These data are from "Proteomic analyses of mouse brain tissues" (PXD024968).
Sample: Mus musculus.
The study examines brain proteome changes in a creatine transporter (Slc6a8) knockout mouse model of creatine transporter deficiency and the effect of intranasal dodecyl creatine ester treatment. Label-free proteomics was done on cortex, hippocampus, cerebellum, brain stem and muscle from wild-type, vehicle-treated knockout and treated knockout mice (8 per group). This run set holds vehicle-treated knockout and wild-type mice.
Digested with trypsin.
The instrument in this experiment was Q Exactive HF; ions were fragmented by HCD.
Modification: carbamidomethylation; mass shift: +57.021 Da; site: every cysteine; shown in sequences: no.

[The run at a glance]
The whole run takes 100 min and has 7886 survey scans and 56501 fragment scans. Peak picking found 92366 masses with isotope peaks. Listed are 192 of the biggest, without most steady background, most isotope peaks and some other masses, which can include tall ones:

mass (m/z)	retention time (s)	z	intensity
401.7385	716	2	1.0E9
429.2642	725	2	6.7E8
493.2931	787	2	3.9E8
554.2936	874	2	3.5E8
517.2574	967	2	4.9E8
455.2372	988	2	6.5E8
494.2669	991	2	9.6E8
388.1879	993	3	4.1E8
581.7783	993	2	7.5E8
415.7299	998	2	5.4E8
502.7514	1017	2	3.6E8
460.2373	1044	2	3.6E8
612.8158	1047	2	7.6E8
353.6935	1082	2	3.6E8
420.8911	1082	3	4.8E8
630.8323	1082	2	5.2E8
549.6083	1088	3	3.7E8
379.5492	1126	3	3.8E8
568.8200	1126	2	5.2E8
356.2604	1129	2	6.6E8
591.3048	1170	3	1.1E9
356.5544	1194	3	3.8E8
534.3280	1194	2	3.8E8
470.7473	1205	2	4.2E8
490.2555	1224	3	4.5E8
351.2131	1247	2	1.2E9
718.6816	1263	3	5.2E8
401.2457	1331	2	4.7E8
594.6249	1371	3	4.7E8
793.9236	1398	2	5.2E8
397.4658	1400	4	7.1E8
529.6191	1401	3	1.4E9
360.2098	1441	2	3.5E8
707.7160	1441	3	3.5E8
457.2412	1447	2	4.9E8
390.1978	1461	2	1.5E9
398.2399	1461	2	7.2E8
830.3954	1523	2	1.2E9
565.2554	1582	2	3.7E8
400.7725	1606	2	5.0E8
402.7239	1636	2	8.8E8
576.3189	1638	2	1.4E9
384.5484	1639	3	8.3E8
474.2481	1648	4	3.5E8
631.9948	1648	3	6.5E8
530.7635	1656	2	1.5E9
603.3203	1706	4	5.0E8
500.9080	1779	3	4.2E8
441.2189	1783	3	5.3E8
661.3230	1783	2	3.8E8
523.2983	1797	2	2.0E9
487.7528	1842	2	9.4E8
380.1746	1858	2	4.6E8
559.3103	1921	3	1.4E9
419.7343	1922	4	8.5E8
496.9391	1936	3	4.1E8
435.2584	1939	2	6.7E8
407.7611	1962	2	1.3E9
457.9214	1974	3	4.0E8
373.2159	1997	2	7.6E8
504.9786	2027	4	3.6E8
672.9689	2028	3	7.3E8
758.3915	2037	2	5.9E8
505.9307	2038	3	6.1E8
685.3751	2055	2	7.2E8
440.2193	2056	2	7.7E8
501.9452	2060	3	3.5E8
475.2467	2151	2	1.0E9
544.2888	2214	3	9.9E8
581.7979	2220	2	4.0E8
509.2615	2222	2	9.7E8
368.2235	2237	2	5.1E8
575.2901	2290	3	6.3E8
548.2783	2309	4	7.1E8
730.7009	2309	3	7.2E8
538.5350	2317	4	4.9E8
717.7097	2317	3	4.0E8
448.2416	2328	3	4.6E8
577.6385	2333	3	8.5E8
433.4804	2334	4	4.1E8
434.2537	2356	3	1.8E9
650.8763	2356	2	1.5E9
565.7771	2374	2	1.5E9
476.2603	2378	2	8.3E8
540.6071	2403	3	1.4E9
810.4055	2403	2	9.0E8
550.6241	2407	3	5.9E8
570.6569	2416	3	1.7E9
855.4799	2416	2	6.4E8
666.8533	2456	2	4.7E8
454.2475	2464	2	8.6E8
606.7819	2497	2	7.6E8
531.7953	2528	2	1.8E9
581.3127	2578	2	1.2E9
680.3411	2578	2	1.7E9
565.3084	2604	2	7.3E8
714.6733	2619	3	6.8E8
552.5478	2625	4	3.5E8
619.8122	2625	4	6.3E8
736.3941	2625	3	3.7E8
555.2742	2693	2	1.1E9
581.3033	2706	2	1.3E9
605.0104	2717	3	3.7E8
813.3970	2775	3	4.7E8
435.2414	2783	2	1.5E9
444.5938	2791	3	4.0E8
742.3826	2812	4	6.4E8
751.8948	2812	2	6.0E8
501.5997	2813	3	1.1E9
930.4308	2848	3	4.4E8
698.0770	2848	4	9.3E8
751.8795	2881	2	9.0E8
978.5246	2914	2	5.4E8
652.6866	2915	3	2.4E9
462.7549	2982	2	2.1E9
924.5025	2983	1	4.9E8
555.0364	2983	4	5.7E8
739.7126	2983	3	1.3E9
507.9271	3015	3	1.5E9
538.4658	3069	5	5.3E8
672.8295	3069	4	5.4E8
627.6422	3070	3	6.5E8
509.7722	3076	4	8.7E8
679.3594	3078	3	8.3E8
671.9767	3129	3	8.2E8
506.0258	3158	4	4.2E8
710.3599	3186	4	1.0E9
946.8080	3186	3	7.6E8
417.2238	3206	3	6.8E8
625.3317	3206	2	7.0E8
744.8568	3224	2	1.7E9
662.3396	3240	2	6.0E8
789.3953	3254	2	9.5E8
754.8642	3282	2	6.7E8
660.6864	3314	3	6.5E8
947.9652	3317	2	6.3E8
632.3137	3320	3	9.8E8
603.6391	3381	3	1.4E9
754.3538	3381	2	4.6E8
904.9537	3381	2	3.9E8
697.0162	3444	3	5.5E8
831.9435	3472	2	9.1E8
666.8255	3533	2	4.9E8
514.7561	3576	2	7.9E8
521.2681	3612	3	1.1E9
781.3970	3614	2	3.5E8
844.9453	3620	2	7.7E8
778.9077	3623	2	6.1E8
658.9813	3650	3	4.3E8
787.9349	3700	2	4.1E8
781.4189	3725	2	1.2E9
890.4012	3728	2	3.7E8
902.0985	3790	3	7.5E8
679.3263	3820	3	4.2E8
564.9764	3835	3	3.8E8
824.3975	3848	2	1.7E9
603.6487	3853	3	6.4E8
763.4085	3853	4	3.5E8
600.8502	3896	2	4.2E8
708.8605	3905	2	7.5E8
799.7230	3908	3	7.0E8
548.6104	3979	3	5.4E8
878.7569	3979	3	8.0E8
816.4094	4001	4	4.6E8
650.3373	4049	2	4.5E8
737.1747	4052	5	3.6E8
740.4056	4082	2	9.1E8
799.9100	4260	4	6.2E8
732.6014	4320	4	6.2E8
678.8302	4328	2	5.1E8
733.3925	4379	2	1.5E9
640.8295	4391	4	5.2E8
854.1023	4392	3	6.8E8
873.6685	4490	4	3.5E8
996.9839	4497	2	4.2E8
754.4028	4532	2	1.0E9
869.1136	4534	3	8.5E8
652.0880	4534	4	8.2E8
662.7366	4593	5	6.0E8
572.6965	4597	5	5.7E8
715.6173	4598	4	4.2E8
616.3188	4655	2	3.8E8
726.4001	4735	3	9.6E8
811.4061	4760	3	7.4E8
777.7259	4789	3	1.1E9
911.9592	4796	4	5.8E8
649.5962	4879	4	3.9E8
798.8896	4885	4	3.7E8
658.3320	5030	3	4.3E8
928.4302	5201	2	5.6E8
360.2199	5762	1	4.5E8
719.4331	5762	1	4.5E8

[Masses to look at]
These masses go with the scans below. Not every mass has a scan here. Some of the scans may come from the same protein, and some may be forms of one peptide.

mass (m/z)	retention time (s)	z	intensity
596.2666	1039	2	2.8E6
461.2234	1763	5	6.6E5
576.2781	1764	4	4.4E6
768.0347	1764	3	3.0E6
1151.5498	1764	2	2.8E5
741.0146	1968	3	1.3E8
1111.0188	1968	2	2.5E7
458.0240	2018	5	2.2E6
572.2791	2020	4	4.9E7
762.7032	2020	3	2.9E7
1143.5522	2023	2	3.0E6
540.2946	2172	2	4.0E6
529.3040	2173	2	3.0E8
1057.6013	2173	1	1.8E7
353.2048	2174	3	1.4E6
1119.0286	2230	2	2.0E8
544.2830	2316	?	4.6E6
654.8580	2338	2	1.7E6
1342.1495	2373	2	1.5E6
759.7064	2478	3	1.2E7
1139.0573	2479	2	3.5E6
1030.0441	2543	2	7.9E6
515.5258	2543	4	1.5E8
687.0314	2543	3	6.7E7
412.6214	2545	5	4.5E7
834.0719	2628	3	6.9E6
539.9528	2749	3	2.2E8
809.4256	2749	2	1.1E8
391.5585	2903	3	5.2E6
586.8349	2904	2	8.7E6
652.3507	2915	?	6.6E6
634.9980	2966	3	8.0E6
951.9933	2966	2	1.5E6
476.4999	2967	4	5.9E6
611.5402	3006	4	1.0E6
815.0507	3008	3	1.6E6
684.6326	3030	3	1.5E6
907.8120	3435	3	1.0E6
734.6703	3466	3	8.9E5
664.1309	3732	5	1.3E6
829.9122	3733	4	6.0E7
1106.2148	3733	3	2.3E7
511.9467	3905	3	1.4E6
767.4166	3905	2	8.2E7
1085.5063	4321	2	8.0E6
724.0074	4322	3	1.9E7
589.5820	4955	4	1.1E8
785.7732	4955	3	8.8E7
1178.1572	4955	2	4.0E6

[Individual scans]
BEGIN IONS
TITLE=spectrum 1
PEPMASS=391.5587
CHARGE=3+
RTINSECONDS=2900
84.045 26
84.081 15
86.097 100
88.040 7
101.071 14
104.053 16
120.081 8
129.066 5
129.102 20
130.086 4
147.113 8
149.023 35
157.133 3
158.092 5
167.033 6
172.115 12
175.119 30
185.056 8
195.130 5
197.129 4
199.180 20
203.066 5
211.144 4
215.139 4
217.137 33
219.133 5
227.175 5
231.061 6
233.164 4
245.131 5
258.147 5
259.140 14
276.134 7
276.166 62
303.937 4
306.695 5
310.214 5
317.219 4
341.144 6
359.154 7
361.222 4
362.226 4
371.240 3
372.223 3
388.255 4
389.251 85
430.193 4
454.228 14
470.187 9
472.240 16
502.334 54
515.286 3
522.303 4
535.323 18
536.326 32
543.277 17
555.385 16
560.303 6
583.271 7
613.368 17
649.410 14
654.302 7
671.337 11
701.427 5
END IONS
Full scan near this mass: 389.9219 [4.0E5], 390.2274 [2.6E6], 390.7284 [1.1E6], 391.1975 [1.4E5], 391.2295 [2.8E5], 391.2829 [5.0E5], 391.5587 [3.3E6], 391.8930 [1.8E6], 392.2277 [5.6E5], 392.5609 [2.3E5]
Best candidate: DDKLAQLITR [99%]
Protein: Myosin-1 (Myh1, Q5SX40) (or a close relative)
Interpreted peaks: 84.045 is imm(Q-NH3), 84.081 is imm(K-NH3), 86.097 is imm(L/I), 88.040 is a1, 101.071 is imm(Q), 158.092 is y1-NH3, 175.119 is y1, 195.130 is y3²⁺, 197.129 is int IT-H2O, 199.180 is int LI-CO, 203.066 is a2, 215.139 is int IT, 227.175 is int LI, 231.061 is b2, 259.140 is y2-NH3, 276.166 is y2, 306.695 is y5-H2O²⁺, 341.144 is b3-H2O, 359.154 is b3, 371.240 is y3-H2O, 372.223 is y3-NH3, 389.251 is y3, 454.228 is b4-H2O, 472.240 is b4, 502.334 is y4, 543.277 is b5, 613.368 is y5-NH3, 654.302 is b6-NH3, 671.337 is b6, 701.427 is y6

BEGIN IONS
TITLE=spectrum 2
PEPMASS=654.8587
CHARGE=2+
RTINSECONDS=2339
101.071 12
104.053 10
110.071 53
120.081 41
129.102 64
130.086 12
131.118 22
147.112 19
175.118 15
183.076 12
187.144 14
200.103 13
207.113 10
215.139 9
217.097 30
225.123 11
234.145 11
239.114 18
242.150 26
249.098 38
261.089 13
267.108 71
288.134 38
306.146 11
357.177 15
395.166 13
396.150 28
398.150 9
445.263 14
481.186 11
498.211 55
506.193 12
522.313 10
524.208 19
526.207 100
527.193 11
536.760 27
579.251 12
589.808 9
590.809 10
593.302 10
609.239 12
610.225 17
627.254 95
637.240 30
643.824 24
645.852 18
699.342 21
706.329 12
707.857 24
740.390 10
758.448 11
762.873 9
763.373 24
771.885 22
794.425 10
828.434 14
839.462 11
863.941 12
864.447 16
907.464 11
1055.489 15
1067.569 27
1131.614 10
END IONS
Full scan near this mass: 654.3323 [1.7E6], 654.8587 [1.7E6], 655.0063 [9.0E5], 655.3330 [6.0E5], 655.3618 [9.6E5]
Best candidate: LQDLVDKLQSK + a sodium ion in place of a proton (+21.982 Da) (site open) [40%]
Protein: Myosin-1 (Myh1, Q5SX40), if the peptide is right
Interpreted peaks: 101.071 is imm(Q), 129.102 is y1-H2O, 130.086 is y1-NH3, 147.112 is y1, 225.123 is b2-NH3, 234.145 is y2, 242.150 is b2, 357.177 is b3, 589.808 is y10-NH3²⁺, 645.852 is parent-H2O²⁺, 706.329 is b6, 740.390 is y6, 839.462 is y7, 1067.569 is y9

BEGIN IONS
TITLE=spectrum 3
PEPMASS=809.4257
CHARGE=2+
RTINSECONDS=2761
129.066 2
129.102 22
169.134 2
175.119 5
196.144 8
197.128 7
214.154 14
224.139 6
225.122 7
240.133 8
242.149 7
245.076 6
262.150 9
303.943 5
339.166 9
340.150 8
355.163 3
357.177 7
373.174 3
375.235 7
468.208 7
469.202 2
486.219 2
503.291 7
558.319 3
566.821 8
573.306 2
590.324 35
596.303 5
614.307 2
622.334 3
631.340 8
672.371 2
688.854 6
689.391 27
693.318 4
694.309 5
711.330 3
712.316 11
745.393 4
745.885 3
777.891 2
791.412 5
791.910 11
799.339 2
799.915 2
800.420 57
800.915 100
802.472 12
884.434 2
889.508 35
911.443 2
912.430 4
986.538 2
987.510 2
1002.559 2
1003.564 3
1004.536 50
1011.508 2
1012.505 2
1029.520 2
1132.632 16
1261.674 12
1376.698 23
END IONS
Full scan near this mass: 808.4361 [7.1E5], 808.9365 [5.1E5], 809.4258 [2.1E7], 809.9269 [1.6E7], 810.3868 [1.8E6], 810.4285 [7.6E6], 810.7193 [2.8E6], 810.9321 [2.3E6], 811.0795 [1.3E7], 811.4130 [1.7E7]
Best candidate: QLDEKDSLVSQLSR [99%]
Protein: Myosin-1 (Myh1, Q5SX40)
Interpreted peaks: 175.119 is y1, 214.154 is a2, 224.139 is b2-H2O, 225.122 is b2-NH3, 242.149 is b2, 245.076 is int DE, 262.150 is y2, 339.166 is b3-H2O, 340.150 is b3-NH3, 355.163 is int DEK-H2O, 357.177 is b3, 373.174 is int DEK, 375.235 is y3, 468.208 is b4-H2O, 486.219 is b4, 503.291 is y4, 566.821 is y10²⁺, 590.324 is y5, 596.303 is b5-H2O, 622.334 is y11-H2O²⁺, 631.340 is y11²⁺, 672.371 is y6-NH3, 688.854 is y12²⁺, 689.391 is y6, 711.330 is b6-H2O, 712.316 is b6-NH3, 745.393 is y13²⁺, 799.339 is b7-NH3, 800.420 is parent-H2O²⁺, 800.915 is parent-NH3²⁺, 802.472 is y7, 889.508 is y8, 911.443 is b8-H2O, 912.430 is b8-NH3, 987.510 is y9-NH3, 1004.536 is y9, 1132.632 is y10, 1261.674 is y11, 1376.698 is y12

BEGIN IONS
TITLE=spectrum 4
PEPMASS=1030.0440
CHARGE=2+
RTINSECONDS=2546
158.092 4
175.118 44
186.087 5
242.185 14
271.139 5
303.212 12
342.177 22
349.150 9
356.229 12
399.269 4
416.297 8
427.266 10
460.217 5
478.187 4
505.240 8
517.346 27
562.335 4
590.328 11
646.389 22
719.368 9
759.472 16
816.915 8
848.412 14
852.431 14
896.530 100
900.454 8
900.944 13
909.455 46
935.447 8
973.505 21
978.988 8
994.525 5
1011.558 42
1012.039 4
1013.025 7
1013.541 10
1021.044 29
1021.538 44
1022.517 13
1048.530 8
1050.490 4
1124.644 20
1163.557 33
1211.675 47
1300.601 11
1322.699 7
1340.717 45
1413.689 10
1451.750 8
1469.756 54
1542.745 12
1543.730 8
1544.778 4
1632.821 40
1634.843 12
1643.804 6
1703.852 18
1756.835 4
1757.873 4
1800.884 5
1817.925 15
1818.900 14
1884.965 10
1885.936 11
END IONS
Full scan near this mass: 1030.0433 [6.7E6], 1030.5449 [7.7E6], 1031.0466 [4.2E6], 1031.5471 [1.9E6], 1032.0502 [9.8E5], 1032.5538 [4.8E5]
Best candidate: IKNAYEESLDHLETLKR [99%]
Protein: Myosin-1 (Myh1, Q5SX40)
Interpreted peaks: 158.092 is y1-NH3, 175.118 is y1, 186.087 is int NA, 242.185 is b2, 303.212 is y2, 349.150 is int NAY, 356.229 is b3, 399.269 is y3-NH3, 416.297 is y3, 427.266 is b4, 517.346 is y4, 562.335 is a5, 590.328 is b5, 646.389 is y5, 719.368 is b6, 759.472 is y6, 816.915 is y13²⁺, 848.412 is b7, 852.431 is y14²⁺, 896.530 is y7, 900.454 is y15-H2O²⁺, 900.944 is y15-NH3²⁺, 909.455 is y15²⁺, 935.447 is b8, 973.505 is y16²⁺, 994.525 is y8-NH3, 1011.558 is y8, 1021.044 is parent-H2O²⁺, 1021.538 is parent-NH3²⁺, 1048.530 is b9, 1124.644 is y9, 1163.557 is b10, 1211.675 is y10, 1300.601 is b11, 1322.699 is y11-H2O, 1340.717 is y11, 1413.689 is b12, 1451.750 is y12-H2O, 1469.756 is y12, 1542.745 is b13, 1632.821 is y13, 1643.804 is b14, 1703.852 is y14, 1800.884 is y15-NH3, 1884.965 is b16

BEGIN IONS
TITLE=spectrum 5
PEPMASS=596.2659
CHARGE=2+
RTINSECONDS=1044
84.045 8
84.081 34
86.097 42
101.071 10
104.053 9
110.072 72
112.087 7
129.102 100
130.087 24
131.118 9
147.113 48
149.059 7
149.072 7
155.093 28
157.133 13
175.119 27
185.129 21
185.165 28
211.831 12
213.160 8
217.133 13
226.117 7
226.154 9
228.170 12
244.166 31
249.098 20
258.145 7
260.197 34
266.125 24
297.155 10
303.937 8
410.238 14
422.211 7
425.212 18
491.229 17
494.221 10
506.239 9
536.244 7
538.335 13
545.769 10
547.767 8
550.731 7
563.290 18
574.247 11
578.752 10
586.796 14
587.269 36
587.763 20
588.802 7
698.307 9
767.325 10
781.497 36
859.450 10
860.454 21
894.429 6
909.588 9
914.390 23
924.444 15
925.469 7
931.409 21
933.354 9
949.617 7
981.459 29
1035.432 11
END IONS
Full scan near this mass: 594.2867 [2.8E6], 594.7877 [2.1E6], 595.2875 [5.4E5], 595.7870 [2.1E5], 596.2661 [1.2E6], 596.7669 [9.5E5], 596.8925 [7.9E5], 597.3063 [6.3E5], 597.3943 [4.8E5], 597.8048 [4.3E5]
Best candidate: unassigned

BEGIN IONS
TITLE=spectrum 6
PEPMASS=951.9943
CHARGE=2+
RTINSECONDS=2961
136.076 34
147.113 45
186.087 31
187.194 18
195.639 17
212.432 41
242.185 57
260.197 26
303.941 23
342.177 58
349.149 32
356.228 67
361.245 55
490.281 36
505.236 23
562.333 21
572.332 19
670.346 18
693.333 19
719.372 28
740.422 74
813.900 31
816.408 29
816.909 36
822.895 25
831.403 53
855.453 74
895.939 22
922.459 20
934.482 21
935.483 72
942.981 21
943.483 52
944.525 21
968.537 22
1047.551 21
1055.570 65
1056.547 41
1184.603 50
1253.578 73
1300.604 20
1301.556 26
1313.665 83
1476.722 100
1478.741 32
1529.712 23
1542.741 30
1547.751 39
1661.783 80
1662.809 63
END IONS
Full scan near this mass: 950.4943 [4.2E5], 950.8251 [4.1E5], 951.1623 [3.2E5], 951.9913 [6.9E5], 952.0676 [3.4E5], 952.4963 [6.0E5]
Compared with scan 4, this peptide measures about 156.10 Da lighter. Recurring here: that scan's b2, b3, b6, b11 and b13. Shifted by that mass: that scan's y2 to 147.113 (y1 here), y3 to 260.197 (y2 here), y4 to 361.245 (y3 here), y5 to 490.281 (y4 here), y7 to 740.422 (y6 here).
Best candidate: IKNAYEESLDHLETLK [99%]
Protein: Myosin-1 (Myh1, Q5SX40)
Interpreted peaks: 136.076 is imm(Y), 147.113 is y1, 186.087 is int NA, 242.185 is b2, 260.197 is y2, 349.149 is int NAY, 356.228 is b3, 361.245 is y3, 490.281 is y4, 719.372 is b6, 740.422 is y6, 822.895 is y14-NH3²⁺, 831.403 is y14²⁺, 855.453 is y7, 942.981 is parent-H2O²⁺, 943.483 is parent-NH3²⁺, 968.537 is y8, 1055.570 is y9, 1184.603 is y10, 1300.604 is b11, 1313.665 is y11, 1476.722 is y12, 1542.741 is b13, 1547.751 is y13, 1661.783 is y14

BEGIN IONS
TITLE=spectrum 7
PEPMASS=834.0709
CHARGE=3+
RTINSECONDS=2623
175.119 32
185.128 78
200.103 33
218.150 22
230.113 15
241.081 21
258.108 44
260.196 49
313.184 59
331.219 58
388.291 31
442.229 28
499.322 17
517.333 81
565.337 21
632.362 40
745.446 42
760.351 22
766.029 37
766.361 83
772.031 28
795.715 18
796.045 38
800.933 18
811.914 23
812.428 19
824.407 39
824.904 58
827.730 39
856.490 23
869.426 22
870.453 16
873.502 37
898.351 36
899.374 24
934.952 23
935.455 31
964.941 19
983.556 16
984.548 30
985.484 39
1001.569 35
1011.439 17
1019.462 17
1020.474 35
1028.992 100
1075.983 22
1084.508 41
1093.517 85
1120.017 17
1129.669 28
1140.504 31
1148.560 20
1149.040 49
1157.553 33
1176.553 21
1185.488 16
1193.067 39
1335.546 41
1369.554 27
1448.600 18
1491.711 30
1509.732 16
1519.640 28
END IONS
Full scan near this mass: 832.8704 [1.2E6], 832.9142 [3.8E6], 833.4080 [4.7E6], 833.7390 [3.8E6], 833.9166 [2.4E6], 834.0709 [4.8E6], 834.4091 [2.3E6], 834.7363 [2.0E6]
Best candidate: LAQESTM(+15.99)DVENDKQQLDEKLK with a sodium ion in place of a proton (+21.982 Da) (unlocalised) [90%]
Protein: Myosin-1 (Myh1, Q5SX40)
Interpreted peaks: 185.128 is b2, 260.196 is y2, 313.184 is b3, 388.291 is y3, 442.229 is b4, 499.322 is y4-H2O, 517.333 is y4, 565.337 is y9²⁺, 632.362 is y5, 745.446 is y6, 873.502 is y7, 983.556 is y8-H2O, 984.548 is y8-NH3, 1001.569 is y8, 1129.669 is y9, 1509.732 is y12

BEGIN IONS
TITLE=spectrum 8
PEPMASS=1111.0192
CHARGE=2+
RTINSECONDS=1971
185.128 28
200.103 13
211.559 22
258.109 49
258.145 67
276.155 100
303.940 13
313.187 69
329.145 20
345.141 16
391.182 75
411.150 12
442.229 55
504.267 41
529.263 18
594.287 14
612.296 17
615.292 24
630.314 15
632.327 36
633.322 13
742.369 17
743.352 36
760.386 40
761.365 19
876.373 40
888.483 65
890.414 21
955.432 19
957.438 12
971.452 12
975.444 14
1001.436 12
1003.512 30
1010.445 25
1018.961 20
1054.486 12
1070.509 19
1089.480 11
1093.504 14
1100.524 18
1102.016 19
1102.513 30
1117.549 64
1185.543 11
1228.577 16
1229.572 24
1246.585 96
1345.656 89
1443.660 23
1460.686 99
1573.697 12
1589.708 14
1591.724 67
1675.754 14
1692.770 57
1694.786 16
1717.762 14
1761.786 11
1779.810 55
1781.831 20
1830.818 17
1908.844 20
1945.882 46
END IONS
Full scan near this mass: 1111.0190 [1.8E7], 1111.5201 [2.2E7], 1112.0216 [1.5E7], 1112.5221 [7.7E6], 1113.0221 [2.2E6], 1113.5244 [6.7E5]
Compared with scan 7, the neutral mass is about 279.17 Da lighter. Recurring here: that scan's b2, b3 and b4.
Best candidate: LAQESTMDVENDKQQLDEK [99%]
Protein: Myosin-1 (Myh1, Q5SX40)
Interpreted peaks: 185.128 is b2, 200.103 is int AQ, 258.109 is int QE, 258.145 is y2-H2O, 276.155 is y2, 313.187 is b3, 329.145 is int AQE, 345.141 is int QES, 391.182 is y3, 442.229 is b4, 504.267 is y4, 529.263 is b5, 612.296 is b6-H2O, 615.292 is y5-NH3, 630.314 is b6, 632.327 is y5, 742.369 is y6-H2O, 743.352 is b7-H2O, 760.386 is y6, 876.373 is b8, 888.483 is y7, 890.414 is y15²⁺, 957.438 is b9-H2O, 975.444 is b9, 1003.512 is y8, 1010.445 is y17-NH3²⁺, 1018.961 is y17²⁺, 1054.486 is y18²⁺, 1100.524 is y9-NH3, 1102.016 is parent-H2O²⁺, 1102.513 is parent-NH3²⁺, 1117.549 is y9, 1228.577 is y10-H2O, 1229.572 is y10-NH3, 1246.585 is y10, 1345.656 is y11, 1443.660 is b13-H2O, 1460.686 is y12, 1573.697 is y13-H2O, 1589.708 is b14, 1591.724 is y13, 1675.754 is y14-NH3, 1692.770 is y14, 1717.762 is b15, 1761.786 is y15-H2O, 1779.810 is y15, 1908.844 is y16, 1945.882 is b17

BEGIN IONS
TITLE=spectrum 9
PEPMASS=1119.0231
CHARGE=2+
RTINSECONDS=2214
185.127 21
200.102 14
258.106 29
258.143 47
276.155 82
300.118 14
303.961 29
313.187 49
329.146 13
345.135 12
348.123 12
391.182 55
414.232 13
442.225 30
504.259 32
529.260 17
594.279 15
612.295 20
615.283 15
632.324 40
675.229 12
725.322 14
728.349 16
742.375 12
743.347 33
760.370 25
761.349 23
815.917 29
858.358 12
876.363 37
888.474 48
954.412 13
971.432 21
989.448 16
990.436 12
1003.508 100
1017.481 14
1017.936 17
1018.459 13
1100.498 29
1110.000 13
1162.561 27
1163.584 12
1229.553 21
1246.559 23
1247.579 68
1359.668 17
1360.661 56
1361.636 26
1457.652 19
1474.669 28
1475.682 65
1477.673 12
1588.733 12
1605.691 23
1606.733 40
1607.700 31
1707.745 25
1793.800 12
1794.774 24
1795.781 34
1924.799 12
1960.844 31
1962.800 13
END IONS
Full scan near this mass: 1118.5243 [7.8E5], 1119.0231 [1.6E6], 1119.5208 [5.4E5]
Compared with scan 8, the neutral mass is about 16.01 Da heavier. Recurring here: scan 8's b5, y2, y3, y4, y5, y6, y7 and y8. Moved by the same mass: scan 8's b14 to 1605.691, y13 to 1607.700, y15 to 1795.781.
Best candidate: LAQESTM(+15.99)DVENDKQQLDEK [90%]
Protein: Myosin-1 (Myh1, Q5SX40)
Interpreted peaks: 185.127 is b2, 200.102 is int AQ, 258.106 is int QE, 258.143 is y2-H2O, 276.155 is y2, 313.187 is b3, 329.146 is int AQE, 391.182 is y3, 414.232 is a4, 442.225 is b4, 504.259 is y4, 529.260 is b5, 612.295 is b6-H2O, 615.283 is y10-NH3²⁺, 632.324 is y5, 742.375 is y6-H2O, 743.347 is y6-NH3, 760.370 is y6, 888.474 is y7, 954.412 is y16-NH3²⁺, 1003.508 is y8, 1017.936 is y17-H2O²⁺, 1018.459 is y17-NH3²⁺, 1100.498 is y9-NH3, 1110.000 is parent-H2O²⁺, 1229.553 is y10-NH3, 1477.673 is b13, 1605.691 is b14, 1607.700 is y13, 1795.781 is y15, 1924.799 is y16

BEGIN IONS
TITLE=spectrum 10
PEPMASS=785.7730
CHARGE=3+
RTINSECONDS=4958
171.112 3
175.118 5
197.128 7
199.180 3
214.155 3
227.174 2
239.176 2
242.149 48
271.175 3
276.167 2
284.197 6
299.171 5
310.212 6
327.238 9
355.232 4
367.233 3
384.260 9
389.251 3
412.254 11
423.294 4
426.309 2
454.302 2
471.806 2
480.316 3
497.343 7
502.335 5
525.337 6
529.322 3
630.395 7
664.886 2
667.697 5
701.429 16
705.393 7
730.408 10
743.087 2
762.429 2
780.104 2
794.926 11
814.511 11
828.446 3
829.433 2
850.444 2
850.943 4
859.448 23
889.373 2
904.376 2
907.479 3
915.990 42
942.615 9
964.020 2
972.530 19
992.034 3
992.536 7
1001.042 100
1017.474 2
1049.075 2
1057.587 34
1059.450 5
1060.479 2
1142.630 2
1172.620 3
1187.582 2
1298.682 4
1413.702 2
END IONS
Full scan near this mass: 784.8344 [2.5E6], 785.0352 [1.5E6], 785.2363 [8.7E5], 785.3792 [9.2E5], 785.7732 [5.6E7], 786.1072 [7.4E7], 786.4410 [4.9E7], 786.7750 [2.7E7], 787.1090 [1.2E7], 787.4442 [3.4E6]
Relative to scan 1, this peptide measures about 1182.64 Da heavier. Shared peaks include scan 1's y1, y2, y3, y4 and y6. Shifted by that mass: that scan's b2 to 1413.702 (b13 here).
Best candidate: AGLLGLLEEMRDDKLAQLITR [99%]
Protein: Myosin-1 (Myh1, Q5SX40) (or a close relative)
Interpreted peaks: 171.112 is int GL, 175.118 is y1, 199.180 is int LL-CO, 214.155 is a3, 227.174 is int LL, 242.149 is b3, 276.167 is y2, 284.197 is int GLL, 327.238 is a4, 355.232 is b4, 384.260 is a5, 389.251 is y3, 412.254 is b5, 471.806 is y8²⁺, 497.343 is a6, 502.335 is y4, 525.337 is b6, 529.322 is y9²⁺, 630.395 is y5, 664.886 is y11²⁺, 701.429 is y6, 705.393 is y18³⁺, 730.408 is y12²⁺, 743.087 is y19³⁺, 780.104 is parent-NH3³⁺, 794.926 is y13²⁺, 814.511 is y7, 850.444 is y14-H2O²⁺, 850.943 is y14-NH3²⁺, 859.448 is y14²⁺, 907.479 is y15-NH3²⁺, 915.990 is y15²⁺, 942.615 is y8, 964.020 is y16-NH3²⁺, 972.530 is y16²⁺, 992.034 is y17-H2O²⁺, 992.536 is y17-NH3²⁺, 1001.042 is y17²⁺, 1049.075 is y18-NH3²⁺, 1057.587 is y18²⁺, 1142.630 is y20²⁺, 1298.682 is b12, 1413.702 is b13

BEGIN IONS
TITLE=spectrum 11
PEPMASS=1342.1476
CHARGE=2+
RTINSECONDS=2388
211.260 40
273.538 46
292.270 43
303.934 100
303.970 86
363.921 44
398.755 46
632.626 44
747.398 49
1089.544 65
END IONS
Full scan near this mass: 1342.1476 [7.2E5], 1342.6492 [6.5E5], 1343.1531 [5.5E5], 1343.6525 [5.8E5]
Best candidate: TEGGTTVTVKDDQVYPMNPPKYDK [60%]
Protein: Myosin-1 (Myh1, Q5SX40), if the peptide is right
Interpreted peaks: 747.398 is y6, 1089.544 is b11

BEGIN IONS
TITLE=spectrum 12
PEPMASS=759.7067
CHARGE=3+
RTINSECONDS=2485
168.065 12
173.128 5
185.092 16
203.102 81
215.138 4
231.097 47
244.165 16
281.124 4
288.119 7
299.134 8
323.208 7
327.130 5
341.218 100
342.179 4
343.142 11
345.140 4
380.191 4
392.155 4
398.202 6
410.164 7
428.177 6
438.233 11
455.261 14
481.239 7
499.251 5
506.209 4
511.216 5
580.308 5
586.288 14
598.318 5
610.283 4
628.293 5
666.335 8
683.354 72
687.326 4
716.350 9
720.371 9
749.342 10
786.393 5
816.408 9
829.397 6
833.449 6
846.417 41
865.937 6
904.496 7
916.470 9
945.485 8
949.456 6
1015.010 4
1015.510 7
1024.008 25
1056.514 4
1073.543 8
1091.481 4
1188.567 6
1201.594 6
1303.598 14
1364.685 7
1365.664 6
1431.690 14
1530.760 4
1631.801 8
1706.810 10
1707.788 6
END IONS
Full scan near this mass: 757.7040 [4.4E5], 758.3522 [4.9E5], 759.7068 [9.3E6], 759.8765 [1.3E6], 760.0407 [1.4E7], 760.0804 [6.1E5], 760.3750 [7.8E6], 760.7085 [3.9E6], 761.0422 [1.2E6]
Best candidate: TEGGTTVTVKDDQVYPMNPPK [99%]
Protein: Myosin-1 (Myh1, Q5SX40)
Interpreted peaks: 203.102 is a2, 231.097 is b2, 244.165 is y2, 288.119 is b3, 323.208 is y3-H2O, 327.130 is b4-H2O, 341.218 is y3, 342.179 is y6²⁺, 343.142 is int PMN, 345.140 is b4, 428.177 is b5-H2O, 438.233 is y4-NH3, 455.261 is y4, 506.209 is int YPMN, 628.293 is b7-H2O, 683.354 is y6, 716.350 is b14²⁺, 816.408 is y14²⁺, 829.397 is y7-NH3, 846.417 is b9, 865.937 is y15²⁺, 916.470 is y16²⁺, 945.485 is y8, 1015.010 is y19-H2O²⁺, 1015.510 is y19-H2O²⁺+i, 1024.008 is y19²⁺, 1056.514 is y9-NH3, 1073.543 is y9, 1188.567 is y10, 1303.598 is y11, 1431.690 is b14, 1530.760 is y13, 1631.801 is y14

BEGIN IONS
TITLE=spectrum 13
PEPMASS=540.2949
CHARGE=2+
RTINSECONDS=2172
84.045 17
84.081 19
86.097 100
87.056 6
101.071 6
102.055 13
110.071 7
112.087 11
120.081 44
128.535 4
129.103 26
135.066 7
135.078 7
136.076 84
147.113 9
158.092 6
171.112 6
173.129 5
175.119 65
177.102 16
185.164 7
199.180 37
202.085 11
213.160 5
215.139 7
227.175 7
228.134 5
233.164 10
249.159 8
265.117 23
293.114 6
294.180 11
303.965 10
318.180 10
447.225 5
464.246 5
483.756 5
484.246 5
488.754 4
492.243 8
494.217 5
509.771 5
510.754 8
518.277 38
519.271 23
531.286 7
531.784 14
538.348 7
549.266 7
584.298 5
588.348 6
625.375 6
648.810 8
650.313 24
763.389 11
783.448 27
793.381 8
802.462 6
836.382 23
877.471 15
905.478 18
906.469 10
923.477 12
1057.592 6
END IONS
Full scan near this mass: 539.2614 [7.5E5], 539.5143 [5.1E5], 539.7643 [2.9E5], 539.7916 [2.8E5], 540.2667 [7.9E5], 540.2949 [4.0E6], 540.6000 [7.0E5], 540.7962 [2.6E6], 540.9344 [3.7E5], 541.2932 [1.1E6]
Best candidate: LINELTAQR and a sodium ion in place of a proton (+21.982 Da), position not fixed by the fragments [90%]
Protein: Myosin-1 (Myh1, Q5SX40) (or a close relative)
Interpreted peaks: 84.045 is imm(Q-NH3), 86.097 is imm(L/I), 87.056 is imm(N), 101.071 is imm(Q), 112.087 is imm(R-NH3), 158.092 is y1-NH3, 175.119 is y1, 199.180 is a2, 227.175 is b2, 464.246 is a4, 483.756 is y8²⁺, 492.243 is b4, 531.286 is parent-H2O²⁺, 531.784 is parent-NH3²⁺, 588.348 is y5, 836.382 is y7-NH3, 877.471 is a8, 905.478 is b8

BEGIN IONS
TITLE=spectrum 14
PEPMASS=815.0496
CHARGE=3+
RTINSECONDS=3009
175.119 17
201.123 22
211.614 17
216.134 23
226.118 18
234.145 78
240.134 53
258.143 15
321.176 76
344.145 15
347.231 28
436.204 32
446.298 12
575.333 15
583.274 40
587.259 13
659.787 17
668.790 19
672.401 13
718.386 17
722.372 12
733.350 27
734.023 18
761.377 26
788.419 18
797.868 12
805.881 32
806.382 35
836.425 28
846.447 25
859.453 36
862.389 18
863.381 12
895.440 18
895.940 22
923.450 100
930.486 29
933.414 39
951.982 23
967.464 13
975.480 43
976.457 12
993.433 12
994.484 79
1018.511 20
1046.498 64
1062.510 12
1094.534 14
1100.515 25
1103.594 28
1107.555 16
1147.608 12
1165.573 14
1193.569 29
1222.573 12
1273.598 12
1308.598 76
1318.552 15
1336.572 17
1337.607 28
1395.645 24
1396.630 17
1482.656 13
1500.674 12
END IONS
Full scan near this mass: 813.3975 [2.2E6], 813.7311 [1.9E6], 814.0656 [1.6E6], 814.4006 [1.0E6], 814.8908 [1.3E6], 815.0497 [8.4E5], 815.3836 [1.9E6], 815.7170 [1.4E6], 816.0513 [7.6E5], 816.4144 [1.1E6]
Best candidate: EKSEMKMEIDDLASNM(+15.99)EVISK [99%]
Protein: Myosin-1 (Myh1, Q5SX40)
Interpreted peaks: 216.134 is y2-H2O, 234.145 is y2, 240.134 is b2-H2O, 258.143 is b2, 344.145 is int IDD, 347.231 is y3, 446.298 is y4, 575.333 is y5, 587.259 is b5-H2O, 659.787 is b11-H2O²⁺, 668.790 is b11²⁺, 722.372 is y6, 733.350 is b6, 836.425 is y7, 859.453 is y8-CH4SO, 923.450 is y8, 930.486 is y9-CH4SO, 976.457 is y17-H2O²⁺, 993.433 is b8, 994.484 is y9, 1107.555 is y10, 1318.552 is b11-H2O, 1336.572 is b11, 1337.607 is y12

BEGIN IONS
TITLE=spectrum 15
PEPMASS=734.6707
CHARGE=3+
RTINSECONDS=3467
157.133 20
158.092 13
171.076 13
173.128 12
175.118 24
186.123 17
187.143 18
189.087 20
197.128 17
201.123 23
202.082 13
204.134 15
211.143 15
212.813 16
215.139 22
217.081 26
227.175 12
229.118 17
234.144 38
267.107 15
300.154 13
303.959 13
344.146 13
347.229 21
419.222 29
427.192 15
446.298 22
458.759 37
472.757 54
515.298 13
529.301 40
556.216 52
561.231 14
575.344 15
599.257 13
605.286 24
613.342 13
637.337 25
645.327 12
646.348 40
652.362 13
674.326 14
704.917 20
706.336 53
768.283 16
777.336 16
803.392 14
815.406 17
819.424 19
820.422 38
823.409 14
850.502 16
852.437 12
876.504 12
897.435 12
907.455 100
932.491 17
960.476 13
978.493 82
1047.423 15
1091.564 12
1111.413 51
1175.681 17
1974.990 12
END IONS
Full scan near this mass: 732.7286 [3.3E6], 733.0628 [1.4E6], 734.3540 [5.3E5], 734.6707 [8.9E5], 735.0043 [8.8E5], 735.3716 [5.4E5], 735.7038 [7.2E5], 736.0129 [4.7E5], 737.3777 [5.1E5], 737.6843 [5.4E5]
Relative to scan 14, the neutral mass is about 241.14 Da lighter. Recurring here: scan 14's y2, y3, y4 and y5.
Best candidate: SEM(+15.99)KM(+15.99)EIDDLASNMEVISK [99%]
Protein: Myosin-1 (Myh1, Q5SX40)
Interpreted peaks: 189.087 is a2, 215.139 is y4-NH3²⁺, 217.081 is b2, 234.144 is y2, 300.154 is int DLA, 344.146 is int IDD, 347.229 is y3, 446.298 is y4, 556.216 is b9²⁺, 575.344 is y5, 768.283 is b6, 803.392 is y7-NH3, 820.422 is y7, 907.455 is y8, 960.476 is y9-H2O, 978.493 is y9, 1047.423 is b9-CH4SO, 1091.564 is y10, 1111.413 is b9

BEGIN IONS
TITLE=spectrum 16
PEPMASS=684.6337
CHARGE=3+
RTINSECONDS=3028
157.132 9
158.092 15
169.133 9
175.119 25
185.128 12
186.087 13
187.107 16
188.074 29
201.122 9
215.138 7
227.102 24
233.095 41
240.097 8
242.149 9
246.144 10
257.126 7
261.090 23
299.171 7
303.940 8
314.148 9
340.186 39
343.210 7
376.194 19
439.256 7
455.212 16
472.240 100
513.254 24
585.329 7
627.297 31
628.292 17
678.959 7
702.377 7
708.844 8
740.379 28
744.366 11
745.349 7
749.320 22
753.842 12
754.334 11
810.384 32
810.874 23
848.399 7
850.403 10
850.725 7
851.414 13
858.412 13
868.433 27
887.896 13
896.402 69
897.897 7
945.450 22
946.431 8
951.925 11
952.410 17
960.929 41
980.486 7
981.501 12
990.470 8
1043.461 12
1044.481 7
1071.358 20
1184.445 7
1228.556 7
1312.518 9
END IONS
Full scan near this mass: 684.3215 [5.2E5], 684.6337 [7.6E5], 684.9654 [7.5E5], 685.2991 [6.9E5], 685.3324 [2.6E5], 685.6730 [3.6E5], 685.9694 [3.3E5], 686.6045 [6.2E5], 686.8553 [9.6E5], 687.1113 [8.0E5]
Best candidate: MEGDLNEMEIQLNHSNR + a sodium ion in place of a proton (+21.982 Da) (site open) [90%]
Protein: Myosin-1 (Myh1, Q5SX40) (or a close relative)
Interpreted peaks: 158.092 is y1-NH3, 175.119 is y1, 233.095 is a2, 242.149 is int IQ, 257.126 is y4²⁺, 261.090 is b2, 314.148 is y5²⁺, 376.194 is y3, 513.254 is y4, 627.297 is y5, 678.959 is parent-NH3³⁺, 740.379 is y6, 753.842 is y12²⁺, 810.384 is y13²⁺, 851.414 is y7-NH3, 868.433 is y7, 887.896 is y15-NH3²⁺, 896.402 is y15²⁺, 951.925 is y16-H2O²⁺, 952.410 is y16-NH3²⁺, 960.929 is y16²⁺, 1071.358 is b9, 1184.445 is b10, 1312.518 is b11

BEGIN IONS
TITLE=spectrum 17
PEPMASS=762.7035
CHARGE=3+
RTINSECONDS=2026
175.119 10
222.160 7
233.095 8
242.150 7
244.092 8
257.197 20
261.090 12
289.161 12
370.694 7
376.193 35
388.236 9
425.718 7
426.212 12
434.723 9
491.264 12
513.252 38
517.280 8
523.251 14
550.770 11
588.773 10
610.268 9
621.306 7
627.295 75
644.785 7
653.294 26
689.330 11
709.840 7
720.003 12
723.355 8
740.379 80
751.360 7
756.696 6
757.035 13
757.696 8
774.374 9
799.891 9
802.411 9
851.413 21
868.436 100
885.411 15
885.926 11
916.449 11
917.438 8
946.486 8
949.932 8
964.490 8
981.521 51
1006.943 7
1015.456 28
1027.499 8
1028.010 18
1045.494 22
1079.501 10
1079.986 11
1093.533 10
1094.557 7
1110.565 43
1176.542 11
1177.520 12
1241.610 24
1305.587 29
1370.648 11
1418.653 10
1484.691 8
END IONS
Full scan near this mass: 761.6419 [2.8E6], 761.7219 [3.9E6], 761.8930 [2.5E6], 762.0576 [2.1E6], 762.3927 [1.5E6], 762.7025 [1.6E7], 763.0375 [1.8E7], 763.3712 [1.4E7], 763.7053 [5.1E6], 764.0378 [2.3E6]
Relative to scan 16, this peptide measures about 234.21 Da heavier. Recurring here: scan 16's y1, y3, y4, y5, y6 and y7. Moved by the same mass: that scan's b9 to 1305.587 (b11 here), b10 to 1418.653 (b12 here).
Best candidate: KKMEGDLNEMEIQLNHSNR [99%]
Protein: Myosin-1 (Myh1, Q5SX40) (or a close relative)
Interpreted peaks: 175.119 is y1, 233.095 is int ME-CO, 242.150 is int IQ, 244.092 is int NE, 257.197 is b2, 261.090 is int ME, 289.161 is y2, 370.694 is y6²⁺, 376.193 is y3, 388.236 is b3, 425.718 is y7-H2O²⁺, 426.212 is y7-NH3²⁺, 434.723 is y7²⁺, 491.264 is y8²⁺, 513.252 is y4, 517.280 is b4, 523.251 is b9²⁺, 588.773 is b10²⁺, 610.268 is y5-NH3, 621.306 is y10²⁺, 627.295 is y5, 644.785 is b11-NH3²⁺, 653.294 is b11²⁺, 689.330 is b6, 709.840 is b12²⁺, 720.003 is y18³⁺, 723.355 is y6-NH3, 740.379 is y6, 756.696 is parent-H2O³⁺, 757.035 is parent-H2O³⁺+i, 802.411 is b7, 851.413 is y7-NH3, 868.436 is y7, 885.411 is y15²⁺, 916.449 is b8, 949.932 is y16²⁺, 964.490 is y8-NH3, 981.521 is y8, 1006.943 is y17-NH3²⁺, 1015.456 is y17²⁺, 1045.494 is b9, 1079.501 is y18²⁺, 1093.533 is y9-NH3, 1110.565 is y9, 1176.542 is b10, 1241.610 is y10, 1305.587 is b11, 1370.648 is y11, 1418.653 is b12, 1484.691 is y12

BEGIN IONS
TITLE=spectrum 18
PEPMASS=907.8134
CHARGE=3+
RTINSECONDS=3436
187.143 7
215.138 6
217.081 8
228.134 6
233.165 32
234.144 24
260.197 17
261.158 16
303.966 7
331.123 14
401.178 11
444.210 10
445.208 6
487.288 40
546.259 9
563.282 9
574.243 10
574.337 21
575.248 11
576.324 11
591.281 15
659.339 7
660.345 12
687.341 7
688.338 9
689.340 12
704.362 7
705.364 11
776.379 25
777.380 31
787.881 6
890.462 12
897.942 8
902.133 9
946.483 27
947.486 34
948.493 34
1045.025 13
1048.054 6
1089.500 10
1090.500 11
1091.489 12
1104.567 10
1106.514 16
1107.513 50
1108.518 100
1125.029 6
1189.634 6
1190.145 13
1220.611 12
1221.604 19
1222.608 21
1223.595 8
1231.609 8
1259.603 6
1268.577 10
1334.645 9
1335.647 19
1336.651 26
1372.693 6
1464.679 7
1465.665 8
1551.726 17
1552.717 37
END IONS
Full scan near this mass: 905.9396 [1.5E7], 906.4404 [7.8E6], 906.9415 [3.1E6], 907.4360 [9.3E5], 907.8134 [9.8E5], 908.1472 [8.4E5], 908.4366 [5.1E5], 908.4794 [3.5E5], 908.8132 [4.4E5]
Best candidate: NTQGILKDTQLHLDDALRGQEDLK [90%]
Protein: Myosin-1 (Myh1, Q5SX40) (or a close relative)
Interpreted peaks: 260.197 is y2, 401.178 is b4, 689.340 is y6, 902.133 is parent-NH3³⁺, 1048.054 is y18²⁺, 1104.567 is y19²⁺, 1189.634 is y21²⁺, 1190.145 is y21²⁺+i, 1222.608 is b22-H2O²⁺, 1231.609 is b22²⁺, 1259.603 is y11, 1372.693 is y12

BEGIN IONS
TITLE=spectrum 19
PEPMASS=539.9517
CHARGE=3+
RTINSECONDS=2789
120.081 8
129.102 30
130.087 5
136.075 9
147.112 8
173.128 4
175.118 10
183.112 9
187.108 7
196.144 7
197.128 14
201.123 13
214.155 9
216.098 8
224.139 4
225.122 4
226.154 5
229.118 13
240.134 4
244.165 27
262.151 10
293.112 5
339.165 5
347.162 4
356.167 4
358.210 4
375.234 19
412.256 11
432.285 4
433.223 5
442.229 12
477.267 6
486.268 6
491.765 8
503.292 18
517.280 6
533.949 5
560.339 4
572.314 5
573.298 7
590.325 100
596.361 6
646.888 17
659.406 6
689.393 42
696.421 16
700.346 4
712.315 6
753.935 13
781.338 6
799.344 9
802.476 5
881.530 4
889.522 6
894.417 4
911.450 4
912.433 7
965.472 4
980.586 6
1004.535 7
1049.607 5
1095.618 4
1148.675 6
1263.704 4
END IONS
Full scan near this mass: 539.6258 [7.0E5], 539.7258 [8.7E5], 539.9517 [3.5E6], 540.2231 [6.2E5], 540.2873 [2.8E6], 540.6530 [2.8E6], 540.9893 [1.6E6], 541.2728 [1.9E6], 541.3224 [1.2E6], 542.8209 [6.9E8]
The same neutral mass as scan 3, in a different charge state and at about the same time. Recurring here: that scan's y1, y2, y3, y4, y5, y6, y7 and y9.
Best candidate: QLDEKDSLVSQLSR [99%]
Protein: Myosin-1 (Myh1, Q5SX40)
Interpreted peaks: 173.128 is int SL-CO, 175.118 is y1, 183.112 is int SL-H2O, 187.108 is int VS, 201.123 is int SL, 214.155 is a2, 216.098 is int SQ, 224.139 is b2-H2O, 225.122 is b2-NH3, 229.118 is int LD, 262.151 is y2, 339.165 is b3-H2O, 356.167 is b6-H2O²⁺, 358.210 is y3-NH3, 375.234 is y3, 486.268 is y4-NH3, 503.292 is y4, 533.949 is parent-H2O³⁺, 572.314 is y5-H2O, 573.298 is y5-NH3, 590.325 is y5, 689.393 is y6, 712.315 is b6-NH3, 799.344 is b7-NH3, 802.476 is y7, 911.450 is b8-H2O, 912.433 is b8-NH3, 1004.535 is y9

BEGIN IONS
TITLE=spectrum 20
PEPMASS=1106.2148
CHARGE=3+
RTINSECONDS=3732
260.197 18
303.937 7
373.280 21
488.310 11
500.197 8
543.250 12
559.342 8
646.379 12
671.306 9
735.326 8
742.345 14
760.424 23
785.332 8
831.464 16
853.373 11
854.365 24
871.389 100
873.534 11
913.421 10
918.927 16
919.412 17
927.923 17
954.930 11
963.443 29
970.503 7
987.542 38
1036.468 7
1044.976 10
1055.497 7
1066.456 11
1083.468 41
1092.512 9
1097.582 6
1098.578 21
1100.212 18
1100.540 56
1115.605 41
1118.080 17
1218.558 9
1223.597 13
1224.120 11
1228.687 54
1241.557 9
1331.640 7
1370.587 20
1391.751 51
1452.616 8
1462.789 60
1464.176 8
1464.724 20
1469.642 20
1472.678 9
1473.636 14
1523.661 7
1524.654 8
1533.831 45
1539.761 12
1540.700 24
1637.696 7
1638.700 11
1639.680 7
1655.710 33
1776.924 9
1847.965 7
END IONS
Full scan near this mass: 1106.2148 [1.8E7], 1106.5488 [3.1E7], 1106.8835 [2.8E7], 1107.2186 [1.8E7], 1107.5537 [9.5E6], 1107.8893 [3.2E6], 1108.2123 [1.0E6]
Best candidate: QREEQAEPDGTEVADKAAYLQNLNSADLLK [99%]
Protein: Myosin-1 (Myh1, Q5SX40)
Interpreted peaks: 260.197 is y2, 373.280 is y3, 488.310 is y4, 500.197 is int PDGTE, 543.250 is b4, 559.342 is y5, 646.379 is y6, 671.306 is b5, 735.326 is b13²⁺, 742.345 is b6, 760.424 is y7, 831.464 is y15²⁺, 853.373 is b7-H2O, 854.365 is b7-NH3, 871.389 is b7, 918.927 is b17-H2O²⁺, 919.412 is b17-NH3²⁺, 927.923 is b17²⁺, 954.930 is b18-NH3²⁺, 963.443 is b18²⁺, 987.542 is y9, 1036.468 is b19-NH3²⁺, 1044.976 is b19²⁺, 1083.468 is b9, 1092.512 is b20-H2O²⁺, 1097.582 is y10-H2O, 1098.578 is y10-NH3, 1100.212 is parent-H2O³⁺, 1100.540 is parent-NH3³⁺, 1115.605 is y10, 1228.687 is y11, 1370.587 is b12, 1391.751 is y12, 1452.616 is b13-NH3, 1462.789 is y13, 1464.176 is b27-NH3²⁺, 1469.642 is b13, 1472.678 is b27²⁺, 1523.661 is b14-NH3, 1524.654 is b14-NH3+i, 1533.831 is y14, 1540.700 is b14, 1637.696 is b15-H2O, 1638.700 is b15-NH3, 1655.710 is b15, 1847.965 is y17

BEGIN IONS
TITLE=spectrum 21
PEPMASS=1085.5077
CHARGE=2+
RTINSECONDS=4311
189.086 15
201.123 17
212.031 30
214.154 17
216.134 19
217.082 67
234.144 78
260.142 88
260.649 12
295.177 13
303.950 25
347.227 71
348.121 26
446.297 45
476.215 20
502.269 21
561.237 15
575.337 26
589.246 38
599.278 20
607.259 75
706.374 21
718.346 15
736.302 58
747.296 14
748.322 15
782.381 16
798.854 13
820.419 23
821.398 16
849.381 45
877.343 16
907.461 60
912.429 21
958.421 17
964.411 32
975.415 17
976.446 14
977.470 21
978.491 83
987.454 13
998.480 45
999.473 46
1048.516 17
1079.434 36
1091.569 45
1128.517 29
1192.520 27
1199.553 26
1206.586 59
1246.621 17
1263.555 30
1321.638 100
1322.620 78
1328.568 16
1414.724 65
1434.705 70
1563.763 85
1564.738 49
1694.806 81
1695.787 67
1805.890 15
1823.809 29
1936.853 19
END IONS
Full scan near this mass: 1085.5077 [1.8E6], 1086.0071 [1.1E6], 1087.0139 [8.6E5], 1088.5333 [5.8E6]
Against scan 15, the neutral mass is about 31.99 Da lighter. The peaks in common include that scan's y2, y3, y4, y5, y7, y8, y9 and y10. Moved by the same mass: that scan's b6 to 736.302, b9 to 1079.434.
Best candidate: SEMKMEIDDLASNMEVISK [99%]
Protein: Myosin-1 (Myh1, Q5SX40)
Interpreted peaks: 189.086 is a2, 201.123 is int IS, 216.134 is y2-H2O, 217.082 is b2, 234.144 is y2, 260.142 is int MK, 347.227 is y3, 348.121 is b3, 446.297 is y4, 476.215 is b4, 502.269 is int KMEI, 575.337 is y5, 589.246 is b5-H2O, 607.259 is b5, 706.374 is y6, 736.302 is b6, 782.381 is y14²⁺, 820.419 is y7, 849.381 is b7, 907.461 is y8, 964.411 is b8, 977.470 is y17²⁺, 978.491 is y9, 1079.434 is b9, 1091.569 is y10, 1192.520 is b10, 1206.586 is y11, 1263.555 is b11, 1321.638 is y12, 1434.705 is y13, 1563.763 is y14, 1694.806 is y15, 1805.890 is y16-NH3, 1823.809 is b16, 1936.853 is b17

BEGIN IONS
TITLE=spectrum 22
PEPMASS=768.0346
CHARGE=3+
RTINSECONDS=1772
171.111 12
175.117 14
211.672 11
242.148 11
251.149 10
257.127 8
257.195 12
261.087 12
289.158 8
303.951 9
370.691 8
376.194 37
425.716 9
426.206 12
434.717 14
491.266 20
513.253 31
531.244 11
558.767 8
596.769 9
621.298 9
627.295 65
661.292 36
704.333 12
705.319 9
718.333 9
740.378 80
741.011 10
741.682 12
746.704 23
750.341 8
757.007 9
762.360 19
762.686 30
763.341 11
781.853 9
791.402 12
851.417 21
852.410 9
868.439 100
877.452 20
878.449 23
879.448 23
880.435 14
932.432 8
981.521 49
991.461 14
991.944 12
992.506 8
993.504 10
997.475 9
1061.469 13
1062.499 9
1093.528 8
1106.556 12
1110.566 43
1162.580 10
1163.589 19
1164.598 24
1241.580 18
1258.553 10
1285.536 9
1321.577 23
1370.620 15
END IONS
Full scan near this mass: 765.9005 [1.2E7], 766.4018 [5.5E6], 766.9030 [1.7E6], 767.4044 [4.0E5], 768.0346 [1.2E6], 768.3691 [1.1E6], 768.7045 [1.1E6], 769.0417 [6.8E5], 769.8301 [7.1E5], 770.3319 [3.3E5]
Compared with scan 17, this peptide measures about 15.99 Da heavier. The peaks in common include scan 17's y6, y6²⁺, y7, y7²⁺, y8, y8²⁺, y9 and y10²⁺. Moved by the same mass, divided by the ion's charge: that scan's b6 to 705.319, b8 to 932.432, b9²⁺ to 531.244, b10²⁺ to 596.769, b11 to 1321.577.
Best candidate: KKM(+15.99)EGDLNEMEIQLNHSNR [99%]
Protein: Myosin-1 (Myh1, Q5SX40) (or a close relative)
Interpreted peaks: 175.117 is y1, 242.148 is int IQ, 257.127 is y4²⁺, 257.195 is b2, 261.087 is int EM, 289.158 is y2, 370.691 is y6²⁺, 376.194 is y3, 425.716 is y7-H2O²⁺, 426.206 is y7-NH3²⁺, 434.717 is y7²⁺, 491.266 is y8²⁺, 513.253 is y4, 531.244 is b9²⁺, 596.769 is b10²⁺, 621.298 is y10²⁺, 627.295 is y5, 661.292 is b11²⁺, 705.319 is b6, 740.378 is y6, 746.704 is parent-CH4SO³⁺, 762.360 is parent-NH3³⁺, 781.853 is b13²⁺, 851.417 is y7-NH3, 868.439 is y7, 932.432 is b8, 981.521 is y8, 1093.528 is y9-NH3, 1110.566 is y9, 1321.577 is b11

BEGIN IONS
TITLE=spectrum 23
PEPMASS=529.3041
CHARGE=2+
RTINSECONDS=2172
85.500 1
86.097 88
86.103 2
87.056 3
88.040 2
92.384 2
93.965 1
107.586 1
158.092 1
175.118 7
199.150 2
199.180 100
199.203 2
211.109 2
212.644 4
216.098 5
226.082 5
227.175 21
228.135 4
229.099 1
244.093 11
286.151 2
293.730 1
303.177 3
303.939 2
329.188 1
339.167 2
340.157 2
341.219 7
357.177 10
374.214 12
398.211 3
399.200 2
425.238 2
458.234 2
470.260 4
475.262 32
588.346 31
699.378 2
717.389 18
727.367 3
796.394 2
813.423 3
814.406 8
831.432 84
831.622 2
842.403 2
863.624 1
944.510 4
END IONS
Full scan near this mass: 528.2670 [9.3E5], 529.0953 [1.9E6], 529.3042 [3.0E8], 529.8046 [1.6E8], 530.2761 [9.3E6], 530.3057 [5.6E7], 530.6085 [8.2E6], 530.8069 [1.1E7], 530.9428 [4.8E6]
Against scan 13, this peptide measures about 21.98 Da lighter. The peaks in common include scan 13's b2, y1 and y5. Moved by the same mass: that scan's b4 to 470.260.
Best candidate: LINELTAQR [99%]
Protein: Myosin-1 (Myh1, Q5SX40) (or a close relative)
Interpreted peaks: 86.097 is imm(L/I), 87.056 is imm(N), 158.092 is y1-NH3, 175.118 is y1, 199.180 is a2, 216.098 is int NE-CO, 226.082 is int NE-H2O, 227.175 is b2, 228.135 is int IN, 244.093 is int NE, 286.151 is y2-NH3, 303.177 is y2, 339.167 is int INE-H2O, 341.219 is b3, 357.177 is int INE, 374.214 is y3, 458.234 is y4-NH3, 470.260 is b4, 475.262 is y4, 588.346 is y5, 699.378 is y6-H2O, 717.389 is y6, 813.423 is y7-H2O, 814.406 is y7-NH3, 831.432 is y7, 944.510 is y8

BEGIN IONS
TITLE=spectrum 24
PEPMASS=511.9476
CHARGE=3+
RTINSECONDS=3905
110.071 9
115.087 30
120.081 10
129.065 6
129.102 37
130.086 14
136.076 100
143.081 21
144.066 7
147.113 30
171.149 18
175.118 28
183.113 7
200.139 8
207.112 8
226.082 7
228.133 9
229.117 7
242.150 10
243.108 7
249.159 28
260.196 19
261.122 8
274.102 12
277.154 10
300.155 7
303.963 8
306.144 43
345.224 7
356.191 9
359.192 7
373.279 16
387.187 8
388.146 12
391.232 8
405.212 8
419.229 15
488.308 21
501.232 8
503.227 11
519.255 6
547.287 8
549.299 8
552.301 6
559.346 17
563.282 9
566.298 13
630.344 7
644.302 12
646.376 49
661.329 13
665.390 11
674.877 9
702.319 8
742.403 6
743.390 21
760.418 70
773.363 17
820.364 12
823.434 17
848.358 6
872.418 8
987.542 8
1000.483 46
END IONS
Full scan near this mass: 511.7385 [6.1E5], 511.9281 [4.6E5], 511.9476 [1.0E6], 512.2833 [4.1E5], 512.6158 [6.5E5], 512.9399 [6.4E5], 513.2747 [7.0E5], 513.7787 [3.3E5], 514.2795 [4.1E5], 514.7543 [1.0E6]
Against scan 20, the neutral mass is about 1782.80 Da lighter. Shared peaks include scan 20's y2, y3, y4, y5, y6, y7 and y9.
Best candidate: AAYLQNLNSADLLK [99%]
Protein: Myosin-1 (Myh1, Q5SX40)
Interpreted peaks: 115.087 is a2, 129.102 is y1-H2O, 130.086 is y1-NH3, 136.076 is imm(Y), 143.081 is b2, 147.113 is y1, 200.139 is int NL-CO, 228.133 is int NL, 229.117 is int DL, 242.150 is int LQ, 243.108 is int QN, 249.159 is int YL-CO, 260.196 is y2, 274.102 is int SAD, 277.154 is int YL, 300.155 is int ADL, 306.144 is b3, 356.191 is int LQN, 373.279 is y3, 387.187 is int SADL, 388.146 is int NSAD, 391.232 is a4, 405.212 is int YLQ, 419.229 is b4, 488.308 is y4, 519.255 is int YLQN, 547.287 is b5, 549.299 is y10-H2O²⁺, 559.346 is y5, 644.302 is b6-NH3, 646.376 is y6, 661.329 is b6, 742.403 is y7-H2O, 743.390 is y7-NH3, 760.418 is y7, 987.542 is y9
Probably mixed in: GMLREDAVLEYLK (3+), giving 552.301 is y4, 665.390 is y5, 702.319 is b6, 773.363 is b7

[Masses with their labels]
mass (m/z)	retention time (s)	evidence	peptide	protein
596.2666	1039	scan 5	unknown	-
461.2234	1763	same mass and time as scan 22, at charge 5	KKM(+15.99)EGDLNEMEIQLNHSNR	Myh1 (or a close relative)
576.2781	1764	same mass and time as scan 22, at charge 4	KKM(+15.99)EGDLNEMEIQLNHSNR	Myh1 (or a close relative)
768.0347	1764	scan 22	KKM(+15.99)EGDLNEMEIQLNHSNR	Myh1 (or a close relative)
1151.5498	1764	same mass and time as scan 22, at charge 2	KKM(+15.99)EGDLNEMEIQLNHSNR	Myh1 (or a close relative)
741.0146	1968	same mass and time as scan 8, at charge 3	LAQESTMDVENDKQQLDEK	Myh1
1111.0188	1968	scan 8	LAQESTMDVENDKQQLDEK	Myh1
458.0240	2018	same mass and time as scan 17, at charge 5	KKMEGDLNEMEIQLNHSNR	Myh1 (or a close relative)
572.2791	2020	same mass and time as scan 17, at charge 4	KKMEGDLNEMEIQLNHSNR	Myh1 (or a close relative)
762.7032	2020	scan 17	KKMEGDLNEMEIQLNHSNR	Myh1 (or a close relative)
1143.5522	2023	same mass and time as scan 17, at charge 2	KKMEGDLNEMEIQLNHSNR	Myh1 (or a close relative)
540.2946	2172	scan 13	LINELTAQR with a sodium ion in place of a proton (+21.982 Da) (unlocalised)	Myh1 (or a close relative)
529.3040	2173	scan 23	LINELTAQR	Myh1 (or a close relative)
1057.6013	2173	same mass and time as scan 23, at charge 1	LINELTAQR	Myh1 (or a close relative)
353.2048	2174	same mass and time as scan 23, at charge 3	LINELTAQR	Myh1 (or a close relative)
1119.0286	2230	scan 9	LAQESTM(+15.99)DVENDKQQLDEK	Myh1
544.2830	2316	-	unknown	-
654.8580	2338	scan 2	LQDLVDKLQSK plus a sodium ion in place of a proton (+21.982 Da), site not determined (only a guess)	Myh1, if the peptide is right
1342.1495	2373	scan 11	TEGGTTVTVKDDQVYPMNPPKYDK (uncertain)	Myh1, if the peptide is right
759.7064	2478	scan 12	TEGGTTVTVKDDQVYPMNPPK	Myh1
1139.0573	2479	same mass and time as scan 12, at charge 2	TEGGTTVTVKDDQVYPMNPPK	Myh1
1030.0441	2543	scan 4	IKNAYEESLDHLETLKR	Myh1
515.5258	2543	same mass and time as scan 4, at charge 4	IKNAYEESLDHLETLKR	Myh1
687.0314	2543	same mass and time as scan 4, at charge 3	IKNAYEESLDHLETLKR	Myh1
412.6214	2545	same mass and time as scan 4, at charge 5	IKNAYEESLDHLETLKR	Myh1
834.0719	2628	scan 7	LAQESTM(+15.99)DVENDKQQLDEKLK, carrying a sodium ion in place of a proton (+21.982 Da) at an undetermined site	Myh1
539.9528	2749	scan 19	QLDEKDSLVSQLSR	Myh1
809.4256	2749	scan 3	QLDEKDSLVSQLSR	Myh1
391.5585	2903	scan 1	DDKLAQLITR	Myh1 (or a close relative)
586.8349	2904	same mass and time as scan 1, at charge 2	DDKLAQLITR	Myh1 (or a close relative)
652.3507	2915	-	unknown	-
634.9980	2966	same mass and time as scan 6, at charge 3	IKNAYEESLDHLETLK	Myh1
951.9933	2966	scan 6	IKNAYEESLDHLETLK	Myh1
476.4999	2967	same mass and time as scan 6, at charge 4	IKNAYEESLDHLETLK	Myh1
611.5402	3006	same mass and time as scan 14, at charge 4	EKSEMKMEIDDLASNM(+15.99)EVISK	Myh1
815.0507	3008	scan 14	EKSEMKMEIDDLASNM(+15.99)EVISK	Myh1
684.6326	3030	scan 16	MEGDLNEMEIQLNHSNR + a sodium ion in place of a proton (+21.982 Da) (site open)	Myh1 (or a close relative)
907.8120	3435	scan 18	NTQGILKDTQLHLDDALRGQEDLK	Myh1 (or a close relative)
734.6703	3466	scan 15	SEM(+15.99)KM(+15.99)EIDDLASNMEVISK	Myh1
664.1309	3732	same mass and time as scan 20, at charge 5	QREEQAEPDGTEVADKAAYLQNLNSADLLK	Myh1
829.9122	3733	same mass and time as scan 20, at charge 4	QREEQAEPDGTEVADKAAYLQNLNSADLLK	Myh1
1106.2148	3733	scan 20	QREEQAEPDGTEVADKAAYLQNLNSADLLK	Myh1
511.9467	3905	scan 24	AAYLQNLNSADLLK	Myh1
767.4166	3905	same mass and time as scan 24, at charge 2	AAYLQNLNSADLLK	Myh1
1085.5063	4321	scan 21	SEMKMEIDDLASNMEVISK	Myh1
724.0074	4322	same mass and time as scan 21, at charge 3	SEMKMEIDDLASNMEVISK	Myh1
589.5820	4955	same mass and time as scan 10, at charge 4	AGLLGLLEEMRDDKLAQLITR	Myh1 (or a close relative)
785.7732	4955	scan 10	AGLLGLLEEMRDDKLAQLITR	Myh1 (or a close relative)
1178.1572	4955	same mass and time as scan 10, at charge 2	AGLLGLLEEMRDDKLAQLITR	Myh1 (or a close relative)

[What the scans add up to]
- Scans 1, 3, 4, 6, 7, 8, 9, 10, 12, 13, 14, 15, 16, 17, 18, 19, 20, 21, 22, 23 and 24: 16 peptides of Myosin-1 (Myh1, Q5SX40). These scans cover residues 64-84, 371-400, 774-794, 1068-1088, 1227-1247, 1276-1284, 1297-1310, 1491-1507, 1623-1641 and 1652-1675 of its 1942 residues. 6 of the peptides could also come from a close relative. Scans 2 and 11 may belong here too.